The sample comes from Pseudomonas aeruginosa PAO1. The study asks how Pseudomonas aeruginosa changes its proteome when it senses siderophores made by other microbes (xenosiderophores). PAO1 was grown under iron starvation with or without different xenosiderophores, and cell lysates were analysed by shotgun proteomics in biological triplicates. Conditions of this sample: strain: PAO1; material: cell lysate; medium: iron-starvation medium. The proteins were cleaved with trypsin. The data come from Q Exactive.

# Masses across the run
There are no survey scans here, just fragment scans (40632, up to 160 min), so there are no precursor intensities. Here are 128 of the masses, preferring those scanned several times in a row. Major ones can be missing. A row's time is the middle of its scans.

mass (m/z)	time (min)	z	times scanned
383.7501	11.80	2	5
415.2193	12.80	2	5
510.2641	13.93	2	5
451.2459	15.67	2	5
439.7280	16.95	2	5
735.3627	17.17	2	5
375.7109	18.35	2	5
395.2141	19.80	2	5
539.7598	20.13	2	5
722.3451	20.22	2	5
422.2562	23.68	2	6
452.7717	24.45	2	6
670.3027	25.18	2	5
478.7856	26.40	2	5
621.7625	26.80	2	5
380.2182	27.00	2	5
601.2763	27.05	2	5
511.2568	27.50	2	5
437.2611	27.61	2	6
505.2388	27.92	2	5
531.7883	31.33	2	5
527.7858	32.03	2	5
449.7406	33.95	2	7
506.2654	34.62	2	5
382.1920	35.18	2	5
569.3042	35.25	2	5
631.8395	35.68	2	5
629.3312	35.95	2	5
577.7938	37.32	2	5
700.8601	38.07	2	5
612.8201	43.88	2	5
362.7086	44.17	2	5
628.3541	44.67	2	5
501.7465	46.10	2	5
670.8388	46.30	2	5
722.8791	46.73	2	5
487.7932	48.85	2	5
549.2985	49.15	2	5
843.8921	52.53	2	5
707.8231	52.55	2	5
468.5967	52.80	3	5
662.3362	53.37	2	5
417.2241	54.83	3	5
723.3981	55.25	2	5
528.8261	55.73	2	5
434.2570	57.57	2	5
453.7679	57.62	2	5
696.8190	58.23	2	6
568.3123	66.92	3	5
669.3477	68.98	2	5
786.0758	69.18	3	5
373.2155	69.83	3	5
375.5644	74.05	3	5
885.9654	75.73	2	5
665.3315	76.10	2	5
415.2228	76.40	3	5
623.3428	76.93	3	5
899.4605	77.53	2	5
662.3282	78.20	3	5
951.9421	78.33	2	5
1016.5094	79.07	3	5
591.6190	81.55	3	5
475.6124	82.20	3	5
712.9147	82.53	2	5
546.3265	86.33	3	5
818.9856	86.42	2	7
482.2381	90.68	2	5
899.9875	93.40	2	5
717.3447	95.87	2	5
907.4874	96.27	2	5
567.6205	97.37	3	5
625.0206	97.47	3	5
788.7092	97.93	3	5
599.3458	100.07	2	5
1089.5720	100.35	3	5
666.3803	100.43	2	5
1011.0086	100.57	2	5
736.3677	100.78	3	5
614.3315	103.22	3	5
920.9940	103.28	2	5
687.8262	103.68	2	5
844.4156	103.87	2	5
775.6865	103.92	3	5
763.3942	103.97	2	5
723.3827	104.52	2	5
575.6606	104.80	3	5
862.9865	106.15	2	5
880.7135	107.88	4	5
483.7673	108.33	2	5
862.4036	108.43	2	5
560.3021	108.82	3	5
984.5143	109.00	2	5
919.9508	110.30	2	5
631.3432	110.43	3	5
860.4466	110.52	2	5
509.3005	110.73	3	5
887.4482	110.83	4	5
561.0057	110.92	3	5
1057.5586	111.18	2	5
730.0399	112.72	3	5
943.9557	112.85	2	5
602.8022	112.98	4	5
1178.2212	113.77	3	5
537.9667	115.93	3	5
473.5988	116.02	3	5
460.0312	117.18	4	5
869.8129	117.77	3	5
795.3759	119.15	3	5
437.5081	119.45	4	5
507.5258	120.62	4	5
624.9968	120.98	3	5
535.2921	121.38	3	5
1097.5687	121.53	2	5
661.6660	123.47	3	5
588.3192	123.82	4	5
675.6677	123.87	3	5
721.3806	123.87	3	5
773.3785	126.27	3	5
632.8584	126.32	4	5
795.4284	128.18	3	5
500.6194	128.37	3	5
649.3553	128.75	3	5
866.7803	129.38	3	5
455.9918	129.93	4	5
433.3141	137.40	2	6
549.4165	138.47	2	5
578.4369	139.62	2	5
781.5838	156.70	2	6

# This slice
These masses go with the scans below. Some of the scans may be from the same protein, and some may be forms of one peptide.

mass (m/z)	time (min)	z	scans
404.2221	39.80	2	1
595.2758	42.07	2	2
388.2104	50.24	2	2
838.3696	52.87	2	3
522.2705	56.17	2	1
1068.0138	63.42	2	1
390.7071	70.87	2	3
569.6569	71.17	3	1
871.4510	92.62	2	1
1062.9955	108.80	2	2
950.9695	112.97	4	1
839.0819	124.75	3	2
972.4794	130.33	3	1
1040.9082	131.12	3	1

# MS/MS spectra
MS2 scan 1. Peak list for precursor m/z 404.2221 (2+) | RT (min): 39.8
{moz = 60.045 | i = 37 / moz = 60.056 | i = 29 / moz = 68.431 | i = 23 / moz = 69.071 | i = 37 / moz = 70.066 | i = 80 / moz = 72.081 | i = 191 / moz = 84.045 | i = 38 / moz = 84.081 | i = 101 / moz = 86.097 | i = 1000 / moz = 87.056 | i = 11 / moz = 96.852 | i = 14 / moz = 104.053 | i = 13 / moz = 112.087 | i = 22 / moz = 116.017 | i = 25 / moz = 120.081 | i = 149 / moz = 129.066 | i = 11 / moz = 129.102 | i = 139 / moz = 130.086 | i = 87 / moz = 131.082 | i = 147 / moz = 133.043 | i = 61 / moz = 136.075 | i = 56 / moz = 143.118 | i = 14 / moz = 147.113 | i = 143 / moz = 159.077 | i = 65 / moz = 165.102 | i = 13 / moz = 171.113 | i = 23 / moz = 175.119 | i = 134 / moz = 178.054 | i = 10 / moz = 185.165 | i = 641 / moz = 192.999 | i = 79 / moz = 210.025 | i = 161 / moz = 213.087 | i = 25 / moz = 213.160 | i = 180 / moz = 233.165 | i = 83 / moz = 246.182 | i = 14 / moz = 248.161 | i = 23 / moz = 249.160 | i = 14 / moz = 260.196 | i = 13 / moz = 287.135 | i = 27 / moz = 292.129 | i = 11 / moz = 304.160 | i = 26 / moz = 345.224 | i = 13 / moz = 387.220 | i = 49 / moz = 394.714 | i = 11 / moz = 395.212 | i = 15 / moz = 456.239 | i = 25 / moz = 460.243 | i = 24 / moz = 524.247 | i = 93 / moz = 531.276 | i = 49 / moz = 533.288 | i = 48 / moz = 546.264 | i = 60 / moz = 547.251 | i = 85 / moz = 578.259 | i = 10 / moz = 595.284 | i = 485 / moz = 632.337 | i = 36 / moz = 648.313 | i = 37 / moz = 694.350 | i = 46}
Proposed sequence: IVAGYER (98%)
Fragment assignments: 72.081 = Imm-V, 84.045 = Imm-E-H2O, 86.097 = Imm-L/I, 112.087 = Imm-R-NH3, 129.066 = internal-AG, 136.075 = Imm-Y, 143.118 = internal-VA-CO, 171.113 = internal-VA, 175.119 = y_1, 185.165 = a_2, 213.160 = b_2, 287.135 = y_2-NH3, 292.129 = internal-AGY, 304.160 = y_2, 395.212 = prec-H2O²⁺, 524.247 = y_4, 578.259 = y_5-NH3, 595.284 = y_5, 694.350 = y_6

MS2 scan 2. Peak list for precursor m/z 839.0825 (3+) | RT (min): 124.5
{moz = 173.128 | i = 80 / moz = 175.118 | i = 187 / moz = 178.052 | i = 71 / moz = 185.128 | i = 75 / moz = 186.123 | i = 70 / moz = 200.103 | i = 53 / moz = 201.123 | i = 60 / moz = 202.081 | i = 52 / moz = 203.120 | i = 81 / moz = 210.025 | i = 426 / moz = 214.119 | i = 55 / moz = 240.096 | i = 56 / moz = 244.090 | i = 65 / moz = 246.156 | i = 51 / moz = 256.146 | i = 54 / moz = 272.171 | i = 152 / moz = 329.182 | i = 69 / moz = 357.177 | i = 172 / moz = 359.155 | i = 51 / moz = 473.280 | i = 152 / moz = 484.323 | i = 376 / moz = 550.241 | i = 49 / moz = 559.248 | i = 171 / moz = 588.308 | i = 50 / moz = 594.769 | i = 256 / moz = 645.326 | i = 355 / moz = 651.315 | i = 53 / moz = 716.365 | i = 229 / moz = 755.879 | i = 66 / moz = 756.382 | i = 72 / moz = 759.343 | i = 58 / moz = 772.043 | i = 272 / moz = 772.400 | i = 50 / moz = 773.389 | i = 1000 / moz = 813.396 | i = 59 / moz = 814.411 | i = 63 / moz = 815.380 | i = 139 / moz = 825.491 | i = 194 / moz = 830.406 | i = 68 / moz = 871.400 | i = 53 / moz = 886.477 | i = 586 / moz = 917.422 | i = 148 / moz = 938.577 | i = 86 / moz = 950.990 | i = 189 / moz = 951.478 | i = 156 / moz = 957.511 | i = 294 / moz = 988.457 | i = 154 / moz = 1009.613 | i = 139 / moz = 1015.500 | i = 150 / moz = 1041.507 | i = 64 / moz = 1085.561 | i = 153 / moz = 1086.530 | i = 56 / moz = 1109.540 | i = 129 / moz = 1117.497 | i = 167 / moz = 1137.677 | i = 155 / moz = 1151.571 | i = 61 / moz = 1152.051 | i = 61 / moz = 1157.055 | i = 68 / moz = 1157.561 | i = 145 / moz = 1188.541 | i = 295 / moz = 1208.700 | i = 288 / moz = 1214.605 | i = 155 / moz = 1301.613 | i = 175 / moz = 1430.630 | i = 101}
Proposed sequence: SAAETDKDVAEALEQALGAGDQVAR (99%)
Fragment assignments: 175.118 = y_1, 185.128 = internal-AL, 200.103 = internal-QA, 244.090 = internal-DQ, 246.156 = y_2, 359.155 = b_4, 473.280 = y_4, 550.241 = b_11-H2O²⁺, 559.248 = b_11²⁺, 588.308 = y_5, 594.769 = b_12²⁺, 645.326 = y_6, 651.315 = b_13²⁺, 716.365 = y_7, 755.879 = y_15-NH3²⁺, 756.382 = y_15-NH3²⁺+i, 773.389 = y_8, 815.380 = b_16²⁺, 886.477 = y_9, 917.422 = b_9, 957.511 = y_10, 988.457 = b_10, 1085.561 = y_11, 1117.497 = b_11, 1188.541 = b_12, 1214.605 = y_12, 1301.613 = b_13

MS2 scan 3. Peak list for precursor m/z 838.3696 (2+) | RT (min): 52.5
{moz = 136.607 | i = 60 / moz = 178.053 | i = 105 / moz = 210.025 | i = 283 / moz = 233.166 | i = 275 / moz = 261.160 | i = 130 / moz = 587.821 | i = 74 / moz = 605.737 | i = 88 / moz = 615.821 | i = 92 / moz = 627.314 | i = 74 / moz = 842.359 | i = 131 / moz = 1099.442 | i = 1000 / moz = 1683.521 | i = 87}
Proposed sequence: FLSTQPC(+57.02)PDC(+57.02)HGTR (60%) / another sequence or form (40%)
Fragment assignments: 233.166 = a_2, 261.160 = b_2, 605.737 = y_10-NH3²⁺, 842.359 = y_7, 1099.442 = y_9

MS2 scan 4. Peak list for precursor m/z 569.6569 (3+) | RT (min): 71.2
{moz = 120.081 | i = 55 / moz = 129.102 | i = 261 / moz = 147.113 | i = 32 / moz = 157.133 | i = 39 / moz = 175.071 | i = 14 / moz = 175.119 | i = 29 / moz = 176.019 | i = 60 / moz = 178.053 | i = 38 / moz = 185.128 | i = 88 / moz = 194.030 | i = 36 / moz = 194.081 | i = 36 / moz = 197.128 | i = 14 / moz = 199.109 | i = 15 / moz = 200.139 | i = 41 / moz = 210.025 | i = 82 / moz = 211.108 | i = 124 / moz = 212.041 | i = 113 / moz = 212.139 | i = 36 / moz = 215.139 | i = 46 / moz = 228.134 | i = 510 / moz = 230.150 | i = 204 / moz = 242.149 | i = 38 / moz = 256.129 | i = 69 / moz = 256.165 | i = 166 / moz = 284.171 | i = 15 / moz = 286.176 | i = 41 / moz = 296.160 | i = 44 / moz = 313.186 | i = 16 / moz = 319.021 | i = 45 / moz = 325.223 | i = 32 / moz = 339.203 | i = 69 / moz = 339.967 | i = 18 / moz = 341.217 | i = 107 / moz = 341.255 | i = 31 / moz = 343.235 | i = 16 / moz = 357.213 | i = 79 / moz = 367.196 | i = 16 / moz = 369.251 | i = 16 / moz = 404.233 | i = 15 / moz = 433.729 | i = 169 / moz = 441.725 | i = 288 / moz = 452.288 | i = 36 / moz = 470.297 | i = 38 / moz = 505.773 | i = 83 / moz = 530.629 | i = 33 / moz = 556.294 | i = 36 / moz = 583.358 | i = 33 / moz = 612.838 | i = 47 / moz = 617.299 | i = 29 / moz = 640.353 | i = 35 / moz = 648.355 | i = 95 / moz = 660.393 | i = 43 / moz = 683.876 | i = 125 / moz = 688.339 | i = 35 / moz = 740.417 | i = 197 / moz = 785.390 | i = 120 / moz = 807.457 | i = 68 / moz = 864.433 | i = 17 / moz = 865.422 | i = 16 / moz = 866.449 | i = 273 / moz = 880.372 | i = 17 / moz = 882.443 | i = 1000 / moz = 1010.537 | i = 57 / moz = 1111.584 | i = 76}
Proposed sequence: VQLAALTKPPASGGSGPR (99%)
Fragment assignments: 157.133 = internal-LA-CO, 175.119 = y_1, 185.128 = internal-LA, 197.128 = internal-LT-H2O, 200.139 = a_2, 211.108 = b_2-NH3, 212.139 = internal-TK-H2O, 215.139 = internal-LT, 228.134 = b_2, 230.150 = internal-TK, 242.149 = internal-QL, 256.129 = internal-PAS, 256.165 = internal-LAA, 286.176 = internal-ALT, 313.186 = internal-QLA, 325.223 = internal-LTK-H2O, 341.217 = b_3, 343.235 = internal-LTK, 357.213 = internal-AALT, 369.251 = internal-LAAL, 441.725 = y_10²⁺, 505.773 = y_11²⁺, 556.294 = y_12²⁺, 612.838 = y_13²⁺, 617.299 = y_7, 648.355 = y_14²⁺, 683.876 = y_15²⁺, 688.339 = y_8, 740.417 = y_16²⁺, 785.390 = y_9, 864.433 = y_10-H2O, 865.422 = y_10-NH3, 882.443 = y_10, 1010.537 = y_11, 1111.584 = y_12

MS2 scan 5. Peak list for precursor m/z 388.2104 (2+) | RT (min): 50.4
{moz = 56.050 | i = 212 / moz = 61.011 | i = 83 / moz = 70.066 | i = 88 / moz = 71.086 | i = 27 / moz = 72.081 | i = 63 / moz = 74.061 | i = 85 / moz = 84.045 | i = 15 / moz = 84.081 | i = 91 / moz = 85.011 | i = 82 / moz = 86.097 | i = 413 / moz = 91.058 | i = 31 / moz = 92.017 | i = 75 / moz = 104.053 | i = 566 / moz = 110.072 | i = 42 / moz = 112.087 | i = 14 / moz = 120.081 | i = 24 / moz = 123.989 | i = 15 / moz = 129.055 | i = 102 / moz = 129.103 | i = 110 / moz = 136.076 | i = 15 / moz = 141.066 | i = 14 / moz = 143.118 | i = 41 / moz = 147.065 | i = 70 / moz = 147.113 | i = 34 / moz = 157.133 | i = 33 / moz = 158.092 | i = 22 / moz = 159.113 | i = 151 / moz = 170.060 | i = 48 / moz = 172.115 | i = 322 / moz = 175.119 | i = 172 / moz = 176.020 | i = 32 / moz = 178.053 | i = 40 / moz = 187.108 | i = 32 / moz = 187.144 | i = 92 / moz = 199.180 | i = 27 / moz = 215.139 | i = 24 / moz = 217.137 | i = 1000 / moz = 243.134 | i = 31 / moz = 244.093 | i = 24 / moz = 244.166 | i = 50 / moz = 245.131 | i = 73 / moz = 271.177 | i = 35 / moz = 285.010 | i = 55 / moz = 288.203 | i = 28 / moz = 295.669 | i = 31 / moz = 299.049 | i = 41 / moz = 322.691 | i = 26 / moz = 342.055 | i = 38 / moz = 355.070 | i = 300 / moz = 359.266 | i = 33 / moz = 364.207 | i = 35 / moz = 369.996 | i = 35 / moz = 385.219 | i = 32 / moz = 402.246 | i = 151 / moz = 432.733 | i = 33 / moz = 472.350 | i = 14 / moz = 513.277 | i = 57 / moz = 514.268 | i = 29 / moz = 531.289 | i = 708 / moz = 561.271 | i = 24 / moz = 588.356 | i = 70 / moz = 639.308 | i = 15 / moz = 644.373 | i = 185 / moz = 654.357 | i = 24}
Proposed sequence: unknown

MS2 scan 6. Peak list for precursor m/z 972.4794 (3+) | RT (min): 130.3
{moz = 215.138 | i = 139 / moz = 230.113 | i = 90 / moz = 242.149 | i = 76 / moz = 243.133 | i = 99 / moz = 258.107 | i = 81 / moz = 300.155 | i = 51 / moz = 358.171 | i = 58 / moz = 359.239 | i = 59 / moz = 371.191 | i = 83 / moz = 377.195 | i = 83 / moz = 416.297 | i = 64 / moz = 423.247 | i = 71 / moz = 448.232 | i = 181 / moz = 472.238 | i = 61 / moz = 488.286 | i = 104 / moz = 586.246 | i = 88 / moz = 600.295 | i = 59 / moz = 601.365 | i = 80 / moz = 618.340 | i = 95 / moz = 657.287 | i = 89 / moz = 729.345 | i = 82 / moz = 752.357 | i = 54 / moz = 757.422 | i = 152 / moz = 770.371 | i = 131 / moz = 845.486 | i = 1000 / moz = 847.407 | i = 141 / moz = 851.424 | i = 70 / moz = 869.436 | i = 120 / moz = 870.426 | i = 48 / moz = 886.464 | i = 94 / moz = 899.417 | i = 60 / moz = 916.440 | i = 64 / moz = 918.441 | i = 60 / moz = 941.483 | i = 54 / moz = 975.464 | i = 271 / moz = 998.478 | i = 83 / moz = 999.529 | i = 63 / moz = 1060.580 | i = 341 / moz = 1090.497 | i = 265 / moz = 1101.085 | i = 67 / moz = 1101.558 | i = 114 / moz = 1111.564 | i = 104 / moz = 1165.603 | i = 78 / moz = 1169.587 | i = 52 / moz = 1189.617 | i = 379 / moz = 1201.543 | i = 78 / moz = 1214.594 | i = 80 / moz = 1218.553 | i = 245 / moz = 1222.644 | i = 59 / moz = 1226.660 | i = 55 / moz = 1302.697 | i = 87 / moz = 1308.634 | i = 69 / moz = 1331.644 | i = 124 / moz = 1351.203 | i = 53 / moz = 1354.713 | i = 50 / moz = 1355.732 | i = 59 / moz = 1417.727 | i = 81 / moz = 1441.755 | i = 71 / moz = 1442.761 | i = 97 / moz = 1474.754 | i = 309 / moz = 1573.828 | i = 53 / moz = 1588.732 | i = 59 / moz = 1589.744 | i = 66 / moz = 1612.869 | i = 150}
Proposed sequence: TQQSTQEIQGLIEQLQDGANDAVAAMR (99%)
Fragment assignments: 230.113 = b_2, 242.149 = internal-AVA, 358.171 = b_3, 371.191 = internal-QEI, 377.195 = y_3, 448.232 = y_4, 618.340 = y_6, 657.287 = b_6-NH3, 847.407 = y_8, 851.424 = y_16²⁺, 899.417 = b_8-NH3, 916.440 = b_8, 918.441 = y_9, 975.464 = y_10, 1090.497 = y_11, 1201.543 = y_12-NH3, 1214.594 = b_11, 1218.553 = y_12, 1331.644 = y_13, 1588.732 = y_15, 1589.744 = y_15+i
Another precursor seems to contribute: TLADALEGADVFVGLSGANLLEPEDLKR/3 at m/z 971.85, with 215.138 = b_2, 416.297 = y_3, 472.238 = b_5, 757.422 = y_6, 886.464 = y_7, 1441.755 = y_13

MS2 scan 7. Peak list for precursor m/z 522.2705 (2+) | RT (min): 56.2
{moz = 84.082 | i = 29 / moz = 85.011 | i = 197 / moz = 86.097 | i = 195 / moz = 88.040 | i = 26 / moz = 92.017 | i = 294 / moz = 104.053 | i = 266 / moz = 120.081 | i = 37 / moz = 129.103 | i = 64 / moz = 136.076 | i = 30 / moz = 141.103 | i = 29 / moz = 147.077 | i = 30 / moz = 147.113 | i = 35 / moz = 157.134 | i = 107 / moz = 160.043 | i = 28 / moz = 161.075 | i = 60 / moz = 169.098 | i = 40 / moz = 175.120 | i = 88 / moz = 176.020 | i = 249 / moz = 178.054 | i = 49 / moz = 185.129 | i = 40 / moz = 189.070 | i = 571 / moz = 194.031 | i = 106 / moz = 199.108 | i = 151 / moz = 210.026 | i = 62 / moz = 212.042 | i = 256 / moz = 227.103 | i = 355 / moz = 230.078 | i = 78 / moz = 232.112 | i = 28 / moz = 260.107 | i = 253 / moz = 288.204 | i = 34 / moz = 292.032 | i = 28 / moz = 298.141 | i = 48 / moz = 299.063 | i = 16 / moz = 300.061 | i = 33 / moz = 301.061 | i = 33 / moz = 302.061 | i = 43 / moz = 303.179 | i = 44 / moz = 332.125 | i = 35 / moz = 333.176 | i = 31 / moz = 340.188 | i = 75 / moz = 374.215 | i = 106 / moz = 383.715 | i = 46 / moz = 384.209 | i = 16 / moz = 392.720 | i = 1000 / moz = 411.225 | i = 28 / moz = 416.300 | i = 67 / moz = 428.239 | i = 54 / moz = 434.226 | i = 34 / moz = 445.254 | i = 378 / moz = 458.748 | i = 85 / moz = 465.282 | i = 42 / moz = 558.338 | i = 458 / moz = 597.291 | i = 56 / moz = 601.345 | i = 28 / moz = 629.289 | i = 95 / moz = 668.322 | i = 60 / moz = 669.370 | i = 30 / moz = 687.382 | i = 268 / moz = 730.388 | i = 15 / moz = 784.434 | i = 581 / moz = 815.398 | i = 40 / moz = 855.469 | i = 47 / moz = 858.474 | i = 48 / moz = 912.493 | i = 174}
Proposed sequence: MGAPEIAAQR (99%)
Fragment assignments: 86.097 = Imm-L/I, 104.053 = Imm-M, 141.103 = internal-AP-CO, 157.134 = internal-IA-CO, 161.075 = a_2, 169.098 = internal-AP, 175.120 = y_1, 185.129 = internal-IA, 189.070 = b_2, 199.108 = internal-PE-CO, 227.103 = internal-PE, 232.112 = a_3, 260.107 = b_3, 298.141 = internal-APE, 303.179 = y_2, 340.188 = internal-PEI, 374.215 = y_3, 383.715 = y_7-H2O²⁺, 384.209 = y_7-NH3²⁺, 392.720 = y_7²⁺, 411.225 = internal-APEI, 428.239 = y_8²⁺, 445.254 = y_4, 558.338 = y_5, 669.370 = y_6-H2O, 687.382 = y_6, 784.434 = y_7, 855.469 = y_8, 912.493 = y_9

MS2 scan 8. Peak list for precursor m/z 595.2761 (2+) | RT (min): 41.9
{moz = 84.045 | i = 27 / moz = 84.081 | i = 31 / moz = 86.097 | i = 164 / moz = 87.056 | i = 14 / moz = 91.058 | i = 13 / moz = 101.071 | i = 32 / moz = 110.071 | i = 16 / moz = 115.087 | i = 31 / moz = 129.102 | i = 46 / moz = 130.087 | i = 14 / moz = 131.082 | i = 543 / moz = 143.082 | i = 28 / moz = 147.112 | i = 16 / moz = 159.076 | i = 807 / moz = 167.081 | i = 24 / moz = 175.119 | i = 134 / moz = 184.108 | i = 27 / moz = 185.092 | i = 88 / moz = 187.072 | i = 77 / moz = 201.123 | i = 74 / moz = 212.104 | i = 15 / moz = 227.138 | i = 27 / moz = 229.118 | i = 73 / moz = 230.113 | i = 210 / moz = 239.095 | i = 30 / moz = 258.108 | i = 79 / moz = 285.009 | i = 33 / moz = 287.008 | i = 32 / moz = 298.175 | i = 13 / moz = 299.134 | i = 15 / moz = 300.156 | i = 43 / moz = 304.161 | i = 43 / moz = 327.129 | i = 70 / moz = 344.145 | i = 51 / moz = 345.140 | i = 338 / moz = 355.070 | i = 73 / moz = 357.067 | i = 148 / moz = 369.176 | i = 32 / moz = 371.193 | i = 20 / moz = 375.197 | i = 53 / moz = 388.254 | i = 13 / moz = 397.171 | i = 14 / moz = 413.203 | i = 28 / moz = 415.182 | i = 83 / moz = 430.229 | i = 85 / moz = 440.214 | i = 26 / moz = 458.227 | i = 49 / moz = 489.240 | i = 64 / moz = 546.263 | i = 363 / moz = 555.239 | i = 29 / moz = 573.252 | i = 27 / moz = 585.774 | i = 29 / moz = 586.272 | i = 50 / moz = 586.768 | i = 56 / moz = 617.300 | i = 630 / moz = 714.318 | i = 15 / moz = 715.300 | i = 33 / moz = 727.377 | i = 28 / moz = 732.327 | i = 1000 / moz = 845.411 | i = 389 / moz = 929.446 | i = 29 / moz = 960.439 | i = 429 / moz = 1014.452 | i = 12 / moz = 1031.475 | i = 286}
Proposed sequence: SAADLDAGNAER (99%)
Fragment assignments: 84.045 = Imm-E-H2O, 86.097 = Imm-L/I, 87.056 = Imm-N, 115.087 = internal-AA-CO, 131.082 = a_2, 143.082 = internal-AA, 159.076 = b_2, 175.119 = y_1, 187.072 = internal-AD, 201.123 = internal-DL-CO, 212.104 = b_3-H2O, 229.118 = internal-DL, 230.113 = b_3, 258.108 = internal-AAD, 300.156 = internal-ADL, 304.161 = y_2, 327.129 = b_4-H2O, 344.145 = internal-DLD, 345.140 = b_4, 371.193 = internal-AADL, 375.197 = y_3, 415.182 = internal-ADLD, 430.229 = a_5, 440.214 = b_5-H2O, 458.227 = b_5, 489.240 = y_4, 546.263 = y_5, 555.239 = b_6-H2O, 573.252 = b_6, 586.272 = prec-H2O²⁺, 586.768 = prec-NH3²⁺, 617.300 = y_6, 714.318 = y_7-H2O, 715.300 = y_7-NH3, 732.327 = y_7, 845.411 = y_8, 960.439 = y_9, 1014.452 = y_10-NH3, 1031.475 = y_10

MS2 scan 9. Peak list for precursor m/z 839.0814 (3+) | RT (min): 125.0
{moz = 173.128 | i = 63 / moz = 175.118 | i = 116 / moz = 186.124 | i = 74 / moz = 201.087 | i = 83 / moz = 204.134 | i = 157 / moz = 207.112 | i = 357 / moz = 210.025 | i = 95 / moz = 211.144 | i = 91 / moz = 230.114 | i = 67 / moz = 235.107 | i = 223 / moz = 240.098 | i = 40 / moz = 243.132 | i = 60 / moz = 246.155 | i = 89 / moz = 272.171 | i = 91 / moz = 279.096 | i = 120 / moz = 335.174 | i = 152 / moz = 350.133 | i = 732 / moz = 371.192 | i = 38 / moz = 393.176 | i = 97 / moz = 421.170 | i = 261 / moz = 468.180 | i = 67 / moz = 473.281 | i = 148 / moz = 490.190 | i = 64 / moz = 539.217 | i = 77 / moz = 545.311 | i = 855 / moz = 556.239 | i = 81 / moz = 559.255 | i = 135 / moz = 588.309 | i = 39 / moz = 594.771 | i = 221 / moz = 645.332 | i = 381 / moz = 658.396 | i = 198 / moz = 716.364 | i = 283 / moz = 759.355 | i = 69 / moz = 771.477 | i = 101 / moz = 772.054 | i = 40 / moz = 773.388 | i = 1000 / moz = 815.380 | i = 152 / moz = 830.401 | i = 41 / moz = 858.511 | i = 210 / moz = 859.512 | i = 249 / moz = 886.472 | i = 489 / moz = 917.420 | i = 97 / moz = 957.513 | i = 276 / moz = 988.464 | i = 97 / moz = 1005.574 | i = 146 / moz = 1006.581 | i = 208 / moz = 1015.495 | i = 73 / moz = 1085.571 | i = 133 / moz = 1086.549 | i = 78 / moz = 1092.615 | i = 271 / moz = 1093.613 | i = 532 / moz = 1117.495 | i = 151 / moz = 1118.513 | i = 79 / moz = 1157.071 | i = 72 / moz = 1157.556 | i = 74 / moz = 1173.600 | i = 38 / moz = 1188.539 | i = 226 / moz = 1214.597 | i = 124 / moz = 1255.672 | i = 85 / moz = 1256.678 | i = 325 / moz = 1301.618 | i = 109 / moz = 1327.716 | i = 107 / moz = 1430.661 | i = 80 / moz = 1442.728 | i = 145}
Same precursor as scan 2. Shared peaks include scan 2's y_5, y_6, y_7, y_8, y_9, y_10, y_11 and y_12.
Proposed sequence: SAAETDKDVAEALEQALGAGDQVAR (99%)
Fragment assignments: 175.118 = y_1, 230.114 = b_3, 246.155 = y_2, 371.192 = internal-LEQ, 473.281 = y_4, 559.255 = b_11²⁺, 588.309 = y_5, 594.771 = b_12²⁺, 645.332 = y_6, 716.364 = y_7, 773.388 = y_8, 815.380 = b_16²⁺, 886.472 = y_9, 917.420 = b_9, 957.513 = y_10, 988.464 = b_10, 1085.571 = y_11, 1117.495 = b_11, 1188.539 = b_12, 1214.597 = y_12, 1301.618 = b_13, 1430.661 = b_14

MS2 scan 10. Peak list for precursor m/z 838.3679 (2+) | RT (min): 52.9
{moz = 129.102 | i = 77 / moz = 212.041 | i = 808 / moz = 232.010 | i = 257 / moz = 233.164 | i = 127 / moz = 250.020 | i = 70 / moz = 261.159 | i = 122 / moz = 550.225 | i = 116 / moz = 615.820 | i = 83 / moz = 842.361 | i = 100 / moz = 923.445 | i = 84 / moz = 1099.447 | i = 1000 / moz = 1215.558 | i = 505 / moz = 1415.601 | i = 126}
Proposed sequence: FLSTQPC(+57.02)PDC(+57.02)HGTR (60%) / another sequence or form (40%)
Fragment assignments: 233.164 = a_2, 261.159 = b_2, 550.225 = y_9²⁺, 842.361 = y_7, 1099.447 = y_9, 1415.601 = y_12

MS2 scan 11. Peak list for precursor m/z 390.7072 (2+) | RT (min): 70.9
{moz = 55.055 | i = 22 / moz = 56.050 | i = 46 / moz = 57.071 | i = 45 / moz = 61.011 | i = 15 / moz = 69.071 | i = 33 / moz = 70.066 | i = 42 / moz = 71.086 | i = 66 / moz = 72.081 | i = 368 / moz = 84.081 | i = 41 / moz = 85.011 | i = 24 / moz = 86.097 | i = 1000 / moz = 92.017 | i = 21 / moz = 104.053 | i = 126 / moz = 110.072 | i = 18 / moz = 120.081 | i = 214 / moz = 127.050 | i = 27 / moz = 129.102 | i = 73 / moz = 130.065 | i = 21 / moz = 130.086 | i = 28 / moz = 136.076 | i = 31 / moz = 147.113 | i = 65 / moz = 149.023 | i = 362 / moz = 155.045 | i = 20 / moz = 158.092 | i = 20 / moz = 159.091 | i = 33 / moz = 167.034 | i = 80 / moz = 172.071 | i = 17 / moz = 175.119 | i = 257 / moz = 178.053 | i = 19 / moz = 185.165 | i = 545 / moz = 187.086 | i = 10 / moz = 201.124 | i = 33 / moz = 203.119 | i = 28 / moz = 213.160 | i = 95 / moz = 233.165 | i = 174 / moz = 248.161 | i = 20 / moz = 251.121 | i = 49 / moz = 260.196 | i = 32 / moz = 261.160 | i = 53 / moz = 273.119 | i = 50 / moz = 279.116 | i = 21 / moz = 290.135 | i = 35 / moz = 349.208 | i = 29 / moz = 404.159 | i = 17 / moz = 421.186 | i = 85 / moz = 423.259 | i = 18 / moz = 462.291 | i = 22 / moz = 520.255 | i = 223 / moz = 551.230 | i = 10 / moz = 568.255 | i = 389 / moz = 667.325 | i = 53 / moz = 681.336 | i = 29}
Proposed sequence: unassigned

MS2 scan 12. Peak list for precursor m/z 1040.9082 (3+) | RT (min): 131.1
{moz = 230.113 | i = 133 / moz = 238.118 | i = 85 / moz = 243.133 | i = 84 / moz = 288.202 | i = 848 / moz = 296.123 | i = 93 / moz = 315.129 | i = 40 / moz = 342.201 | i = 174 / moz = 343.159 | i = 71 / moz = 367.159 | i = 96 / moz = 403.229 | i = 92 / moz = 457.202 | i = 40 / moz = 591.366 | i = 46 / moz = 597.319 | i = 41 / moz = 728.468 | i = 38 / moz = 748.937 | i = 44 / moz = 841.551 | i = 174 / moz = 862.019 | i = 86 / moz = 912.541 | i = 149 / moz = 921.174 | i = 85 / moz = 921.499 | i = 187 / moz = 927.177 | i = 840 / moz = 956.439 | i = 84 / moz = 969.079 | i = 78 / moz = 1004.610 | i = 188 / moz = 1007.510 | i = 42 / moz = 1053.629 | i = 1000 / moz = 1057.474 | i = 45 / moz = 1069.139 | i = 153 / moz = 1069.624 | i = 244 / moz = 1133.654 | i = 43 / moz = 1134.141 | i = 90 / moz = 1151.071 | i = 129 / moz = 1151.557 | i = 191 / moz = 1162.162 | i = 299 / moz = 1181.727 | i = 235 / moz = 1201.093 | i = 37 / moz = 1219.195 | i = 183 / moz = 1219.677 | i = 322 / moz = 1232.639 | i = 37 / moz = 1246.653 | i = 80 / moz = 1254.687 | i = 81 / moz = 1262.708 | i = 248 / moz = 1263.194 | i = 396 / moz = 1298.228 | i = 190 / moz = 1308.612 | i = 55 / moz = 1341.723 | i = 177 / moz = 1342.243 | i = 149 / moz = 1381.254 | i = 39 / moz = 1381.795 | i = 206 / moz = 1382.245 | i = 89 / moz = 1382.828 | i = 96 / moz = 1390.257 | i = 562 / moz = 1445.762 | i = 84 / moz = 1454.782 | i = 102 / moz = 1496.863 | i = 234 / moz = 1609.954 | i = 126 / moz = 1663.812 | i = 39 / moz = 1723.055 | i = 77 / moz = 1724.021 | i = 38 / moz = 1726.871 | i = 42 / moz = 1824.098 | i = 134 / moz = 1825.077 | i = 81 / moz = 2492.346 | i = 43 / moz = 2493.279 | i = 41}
Proposed sequence: VLEPSASNGEEALTLIDSLKPDIVLLDIR (99%)
Fragment assignments: 243.133 = internal-LE, 288.202 = y_2, 342.201 = b_3, 343.159 = internal-PSAS, 403.229 = y_3, 457.202 = internal-PSASN, 591.366 = y_10²⁺, 597.319 = b_6, 728.468 = y_6, 748.937 = y_13²⁺, 841.551 = y_7, 862.019 = y_15²⁺, 912.541 = y_16²⁺, 927.177 = y_26³⁺, 969.079 = y_17²⁺, 1004.610 = y_18²⁺, 1053.629 = y_9, 1069.139 = y_19²⁺, 1133.654 = y_20²⁺, 1162.162 = y_21²⁺, 1181.727 = y_10, 1219.195 = y_22²⁺, 1246.653 = b_24²⁺, 1262.708 = y_23²⁺, 1298.228 = y_24²⁺, 1341.723 = y_25²⁺, 1381.254 = y_26-H2O²⁺, 1390.257 = y_26²⁺, 1445.762 = y_27-H2O²⁺, 1454.782 = y_27²⁺, 1496.863 = y_13, 1609.954 = y_14, 1723.055 = y_15, 1824.098 = y_16, 2492.346 = b_24

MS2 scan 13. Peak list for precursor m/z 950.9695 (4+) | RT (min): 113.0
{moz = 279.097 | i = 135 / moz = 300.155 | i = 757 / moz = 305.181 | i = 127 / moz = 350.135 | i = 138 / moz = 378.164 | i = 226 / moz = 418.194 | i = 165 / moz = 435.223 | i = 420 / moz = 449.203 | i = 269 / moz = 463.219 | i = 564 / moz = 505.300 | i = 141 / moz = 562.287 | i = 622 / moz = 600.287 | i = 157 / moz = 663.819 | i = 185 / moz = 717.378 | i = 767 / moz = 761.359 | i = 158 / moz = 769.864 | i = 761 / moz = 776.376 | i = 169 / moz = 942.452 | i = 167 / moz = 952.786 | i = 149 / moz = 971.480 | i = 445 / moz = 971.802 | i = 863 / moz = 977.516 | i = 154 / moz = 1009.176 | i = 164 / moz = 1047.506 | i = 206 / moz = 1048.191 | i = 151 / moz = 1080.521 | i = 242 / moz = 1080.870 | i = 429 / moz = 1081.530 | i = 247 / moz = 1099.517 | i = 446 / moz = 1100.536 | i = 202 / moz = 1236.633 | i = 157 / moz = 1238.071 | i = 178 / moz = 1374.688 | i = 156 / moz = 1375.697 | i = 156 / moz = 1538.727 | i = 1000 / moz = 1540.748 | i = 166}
Proposed sequence: LADYVVDIGPGAGVHGGQVVAEGTPDQVMNHPDSLTGK (90%)
Fragment assignments: 279.097 = internal-DY, 300.155 = b_3, 305.181 = y_3, 350.135 = internal-ADY, 378.164 = internal-DYV, 435.223 = a_4, 449.203 = internal-ADYV, 463.219 = b_4, 505.300 = y_5, 562.287 = b_5, 663.819 = y_12²⁺, 717.378 = y_7, 761.359 = y_14-NH3²⁺, 769.864 = y_14²⁺, 776.376 = b_7, 971.480 = y_30³⁺, 1009.176 = y_31³⁺, 1047.506 = y_32³⁺, 1080.521 = y_33³⁺, 1081.530 = b_23²⁺, 1099.517 = y_10, 1538.727 = y_14

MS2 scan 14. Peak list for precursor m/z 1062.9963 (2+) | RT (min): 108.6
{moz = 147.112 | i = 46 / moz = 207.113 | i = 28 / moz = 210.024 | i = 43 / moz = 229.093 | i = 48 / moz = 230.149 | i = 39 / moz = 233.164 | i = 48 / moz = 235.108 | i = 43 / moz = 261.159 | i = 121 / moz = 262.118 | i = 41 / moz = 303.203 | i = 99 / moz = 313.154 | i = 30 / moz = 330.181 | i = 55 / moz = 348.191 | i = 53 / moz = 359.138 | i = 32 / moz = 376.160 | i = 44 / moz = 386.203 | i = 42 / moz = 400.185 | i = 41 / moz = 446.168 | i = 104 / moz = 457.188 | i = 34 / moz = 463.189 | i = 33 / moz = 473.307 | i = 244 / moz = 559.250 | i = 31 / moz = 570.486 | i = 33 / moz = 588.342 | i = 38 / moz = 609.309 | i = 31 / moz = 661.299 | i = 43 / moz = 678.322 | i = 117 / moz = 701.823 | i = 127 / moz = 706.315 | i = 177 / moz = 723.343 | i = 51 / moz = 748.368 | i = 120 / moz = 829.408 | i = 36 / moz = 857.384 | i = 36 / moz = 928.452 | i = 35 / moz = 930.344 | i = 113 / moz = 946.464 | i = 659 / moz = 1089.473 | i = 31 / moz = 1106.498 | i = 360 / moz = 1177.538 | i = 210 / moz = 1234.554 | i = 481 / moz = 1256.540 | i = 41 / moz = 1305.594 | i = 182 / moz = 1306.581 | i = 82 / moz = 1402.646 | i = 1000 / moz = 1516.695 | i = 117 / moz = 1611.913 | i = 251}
Proposed sequence: LFSFNNPAGAC(+57.02)PTC(+57.02)DGLGVK (99%)
Fragment assignments: 147.112 = y_1, 207.113 = internal-FS-CO, 229.093 = internal-NN, 233.164 = a_2, 235.108 = internal-FS, 261.159 = b_2, 262.118 = internal-FN, 303.203 = y_3, 330.181 = b_3-H2O, 348.191 = b_3, 359.138 = internal-C(+57.02)PT, 376.160 = internal-FNN, 446.168 = internal-C(+57.02)DGL, 457.188 = internal-PAGAC(+57.02), 473.307 = y_5, 588.342 = y_6, 609.309 = b_5, 701.823 = y_14²⁺, 706.315 = b_6-NH3, 723.343 = b_6, 748.368 = y_7, 928.452 = y_9-H2O, 946.464 = y_9, 1089.473 = y_10-NH3, 1106.498 = y_10, 1177.538 = y_11, 1234.554 = y_12, 1305.594 = y_13, 1402.646 = y_14, 1516.695 = y_15

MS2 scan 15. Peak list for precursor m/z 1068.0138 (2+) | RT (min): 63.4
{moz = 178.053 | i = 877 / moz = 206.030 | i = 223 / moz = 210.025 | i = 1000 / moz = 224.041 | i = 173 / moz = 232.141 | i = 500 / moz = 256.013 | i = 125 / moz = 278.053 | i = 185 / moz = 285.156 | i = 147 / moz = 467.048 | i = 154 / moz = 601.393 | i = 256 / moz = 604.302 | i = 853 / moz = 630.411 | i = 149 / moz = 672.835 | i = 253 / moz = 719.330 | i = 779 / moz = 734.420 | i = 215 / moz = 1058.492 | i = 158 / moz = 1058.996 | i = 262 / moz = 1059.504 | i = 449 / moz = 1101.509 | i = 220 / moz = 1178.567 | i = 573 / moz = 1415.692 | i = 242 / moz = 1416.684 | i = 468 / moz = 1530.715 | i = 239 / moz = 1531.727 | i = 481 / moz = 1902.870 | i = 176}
Proposed sequence: no confident match

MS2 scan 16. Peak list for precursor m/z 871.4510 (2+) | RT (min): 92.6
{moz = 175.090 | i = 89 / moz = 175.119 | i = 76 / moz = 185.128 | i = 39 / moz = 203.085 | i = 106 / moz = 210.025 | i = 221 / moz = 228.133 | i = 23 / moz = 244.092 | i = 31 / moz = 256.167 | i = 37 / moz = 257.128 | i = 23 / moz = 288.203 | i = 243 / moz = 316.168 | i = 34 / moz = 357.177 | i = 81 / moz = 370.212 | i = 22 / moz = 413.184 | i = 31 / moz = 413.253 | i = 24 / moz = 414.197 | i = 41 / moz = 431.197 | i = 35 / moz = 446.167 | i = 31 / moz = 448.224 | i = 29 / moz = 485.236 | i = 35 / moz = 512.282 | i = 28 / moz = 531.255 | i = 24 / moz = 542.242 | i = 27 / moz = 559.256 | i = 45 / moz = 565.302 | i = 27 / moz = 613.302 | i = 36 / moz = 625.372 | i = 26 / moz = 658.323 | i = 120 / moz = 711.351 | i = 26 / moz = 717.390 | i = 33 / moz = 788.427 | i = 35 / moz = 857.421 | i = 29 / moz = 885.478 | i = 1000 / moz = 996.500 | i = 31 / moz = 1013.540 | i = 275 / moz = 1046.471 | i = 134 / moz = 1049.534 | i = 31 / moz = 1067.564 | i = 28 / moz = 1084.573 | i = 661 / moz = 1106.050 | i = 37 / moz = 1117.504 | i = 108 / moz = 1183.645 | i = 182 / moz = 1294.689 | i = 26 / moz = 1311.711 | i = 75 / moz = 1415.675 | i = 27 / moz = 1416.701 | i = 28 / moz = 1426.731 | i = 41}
Proposed sequence: AMLDQVAQPASQVDLR (99%)
Fragment assignments: 175.090 = a_2, 175.119 = y_1, 203.085 = b_2, 228.133 = internal-QV, 244.092 = internal-DQ, 288.203 = y_2, 316.168 = b_3, 357.177 = internal-LDQ, 413.184 = b_4-H2O, 414.197 = internal-DQVA, 431.197 = b_4, 559.256 = b_5, 658.323 = b_6, 711.351 = b_7-H2O, 717.390 = y_6, 788.427 = y_7, 857.421 = b_8, 885.478 = y_8, 1013.540 = y_9, 1084.573 = y_10, 1183.645 = y_11, 1311.711 = y_12, 1426.731 = y_13

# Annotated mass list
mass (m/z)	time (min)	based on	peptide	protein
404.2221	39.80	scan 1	IVAGYER	mcpN
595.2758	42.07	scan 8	SAADLDAGNAER	mcpN
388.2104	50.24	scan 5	unknown	-
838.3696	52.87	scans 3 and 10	FLSTQPC(+57.02)PDC(+57.02)HGTR (uncertain)	uvrA, if the peptide is right
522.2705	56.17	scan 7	MGAPEIAAQR	mcpN
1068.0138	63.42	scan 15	unknown	-
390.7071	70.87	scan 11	unknown	-
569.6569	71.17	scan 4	VQLAALTKPPASGGSGPR	algR
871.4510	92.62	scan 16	AMLDQVAQPASQVDLR	mcpN
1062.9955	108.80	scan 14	LFSFNNPAGAC(+57.02)PTC(+57.02)DGLGVK	uvrA
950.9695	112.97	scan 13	LADYVVDIGPGAGVHGGQVVAEGTPDQVMNHPDSLTGK	uvrA
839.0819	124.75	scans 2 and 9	SAAETDKDVAEALEQALGAGDQVAR	mcpN
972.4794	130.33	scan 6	TQQSTQEIQGLIEQLQDGANDAVAAMR	mcpN
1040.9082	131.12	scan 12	VLEPSASNGEEALTLIDSLKPDIVLLDIR	algR

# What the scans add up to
- Scans 1, 2, 6, 7, 8, 9 and 16: 6 peptides of Methyl-accepting chemotaxis protein McpN (mcpN, Q9I055). These scans cover residues 94-105, 110-119, 131-146, 238-244, 259-283 and 410-436 of its 531 residues.
- Scans 4 and 12: 2 peptides of Positive alginate biosynthesis regulatory protein (algR, P26275). These scans cover residues 28-56 and 122-139 of its 248 residues.
- Scans 13 and 14: 2 peptides of UvrABC system protein A (uvrA, Q9HWG0). These scans cover residues 268-287 and 553-590 of its 945 residues. Scans 3 and 10 may belong here too.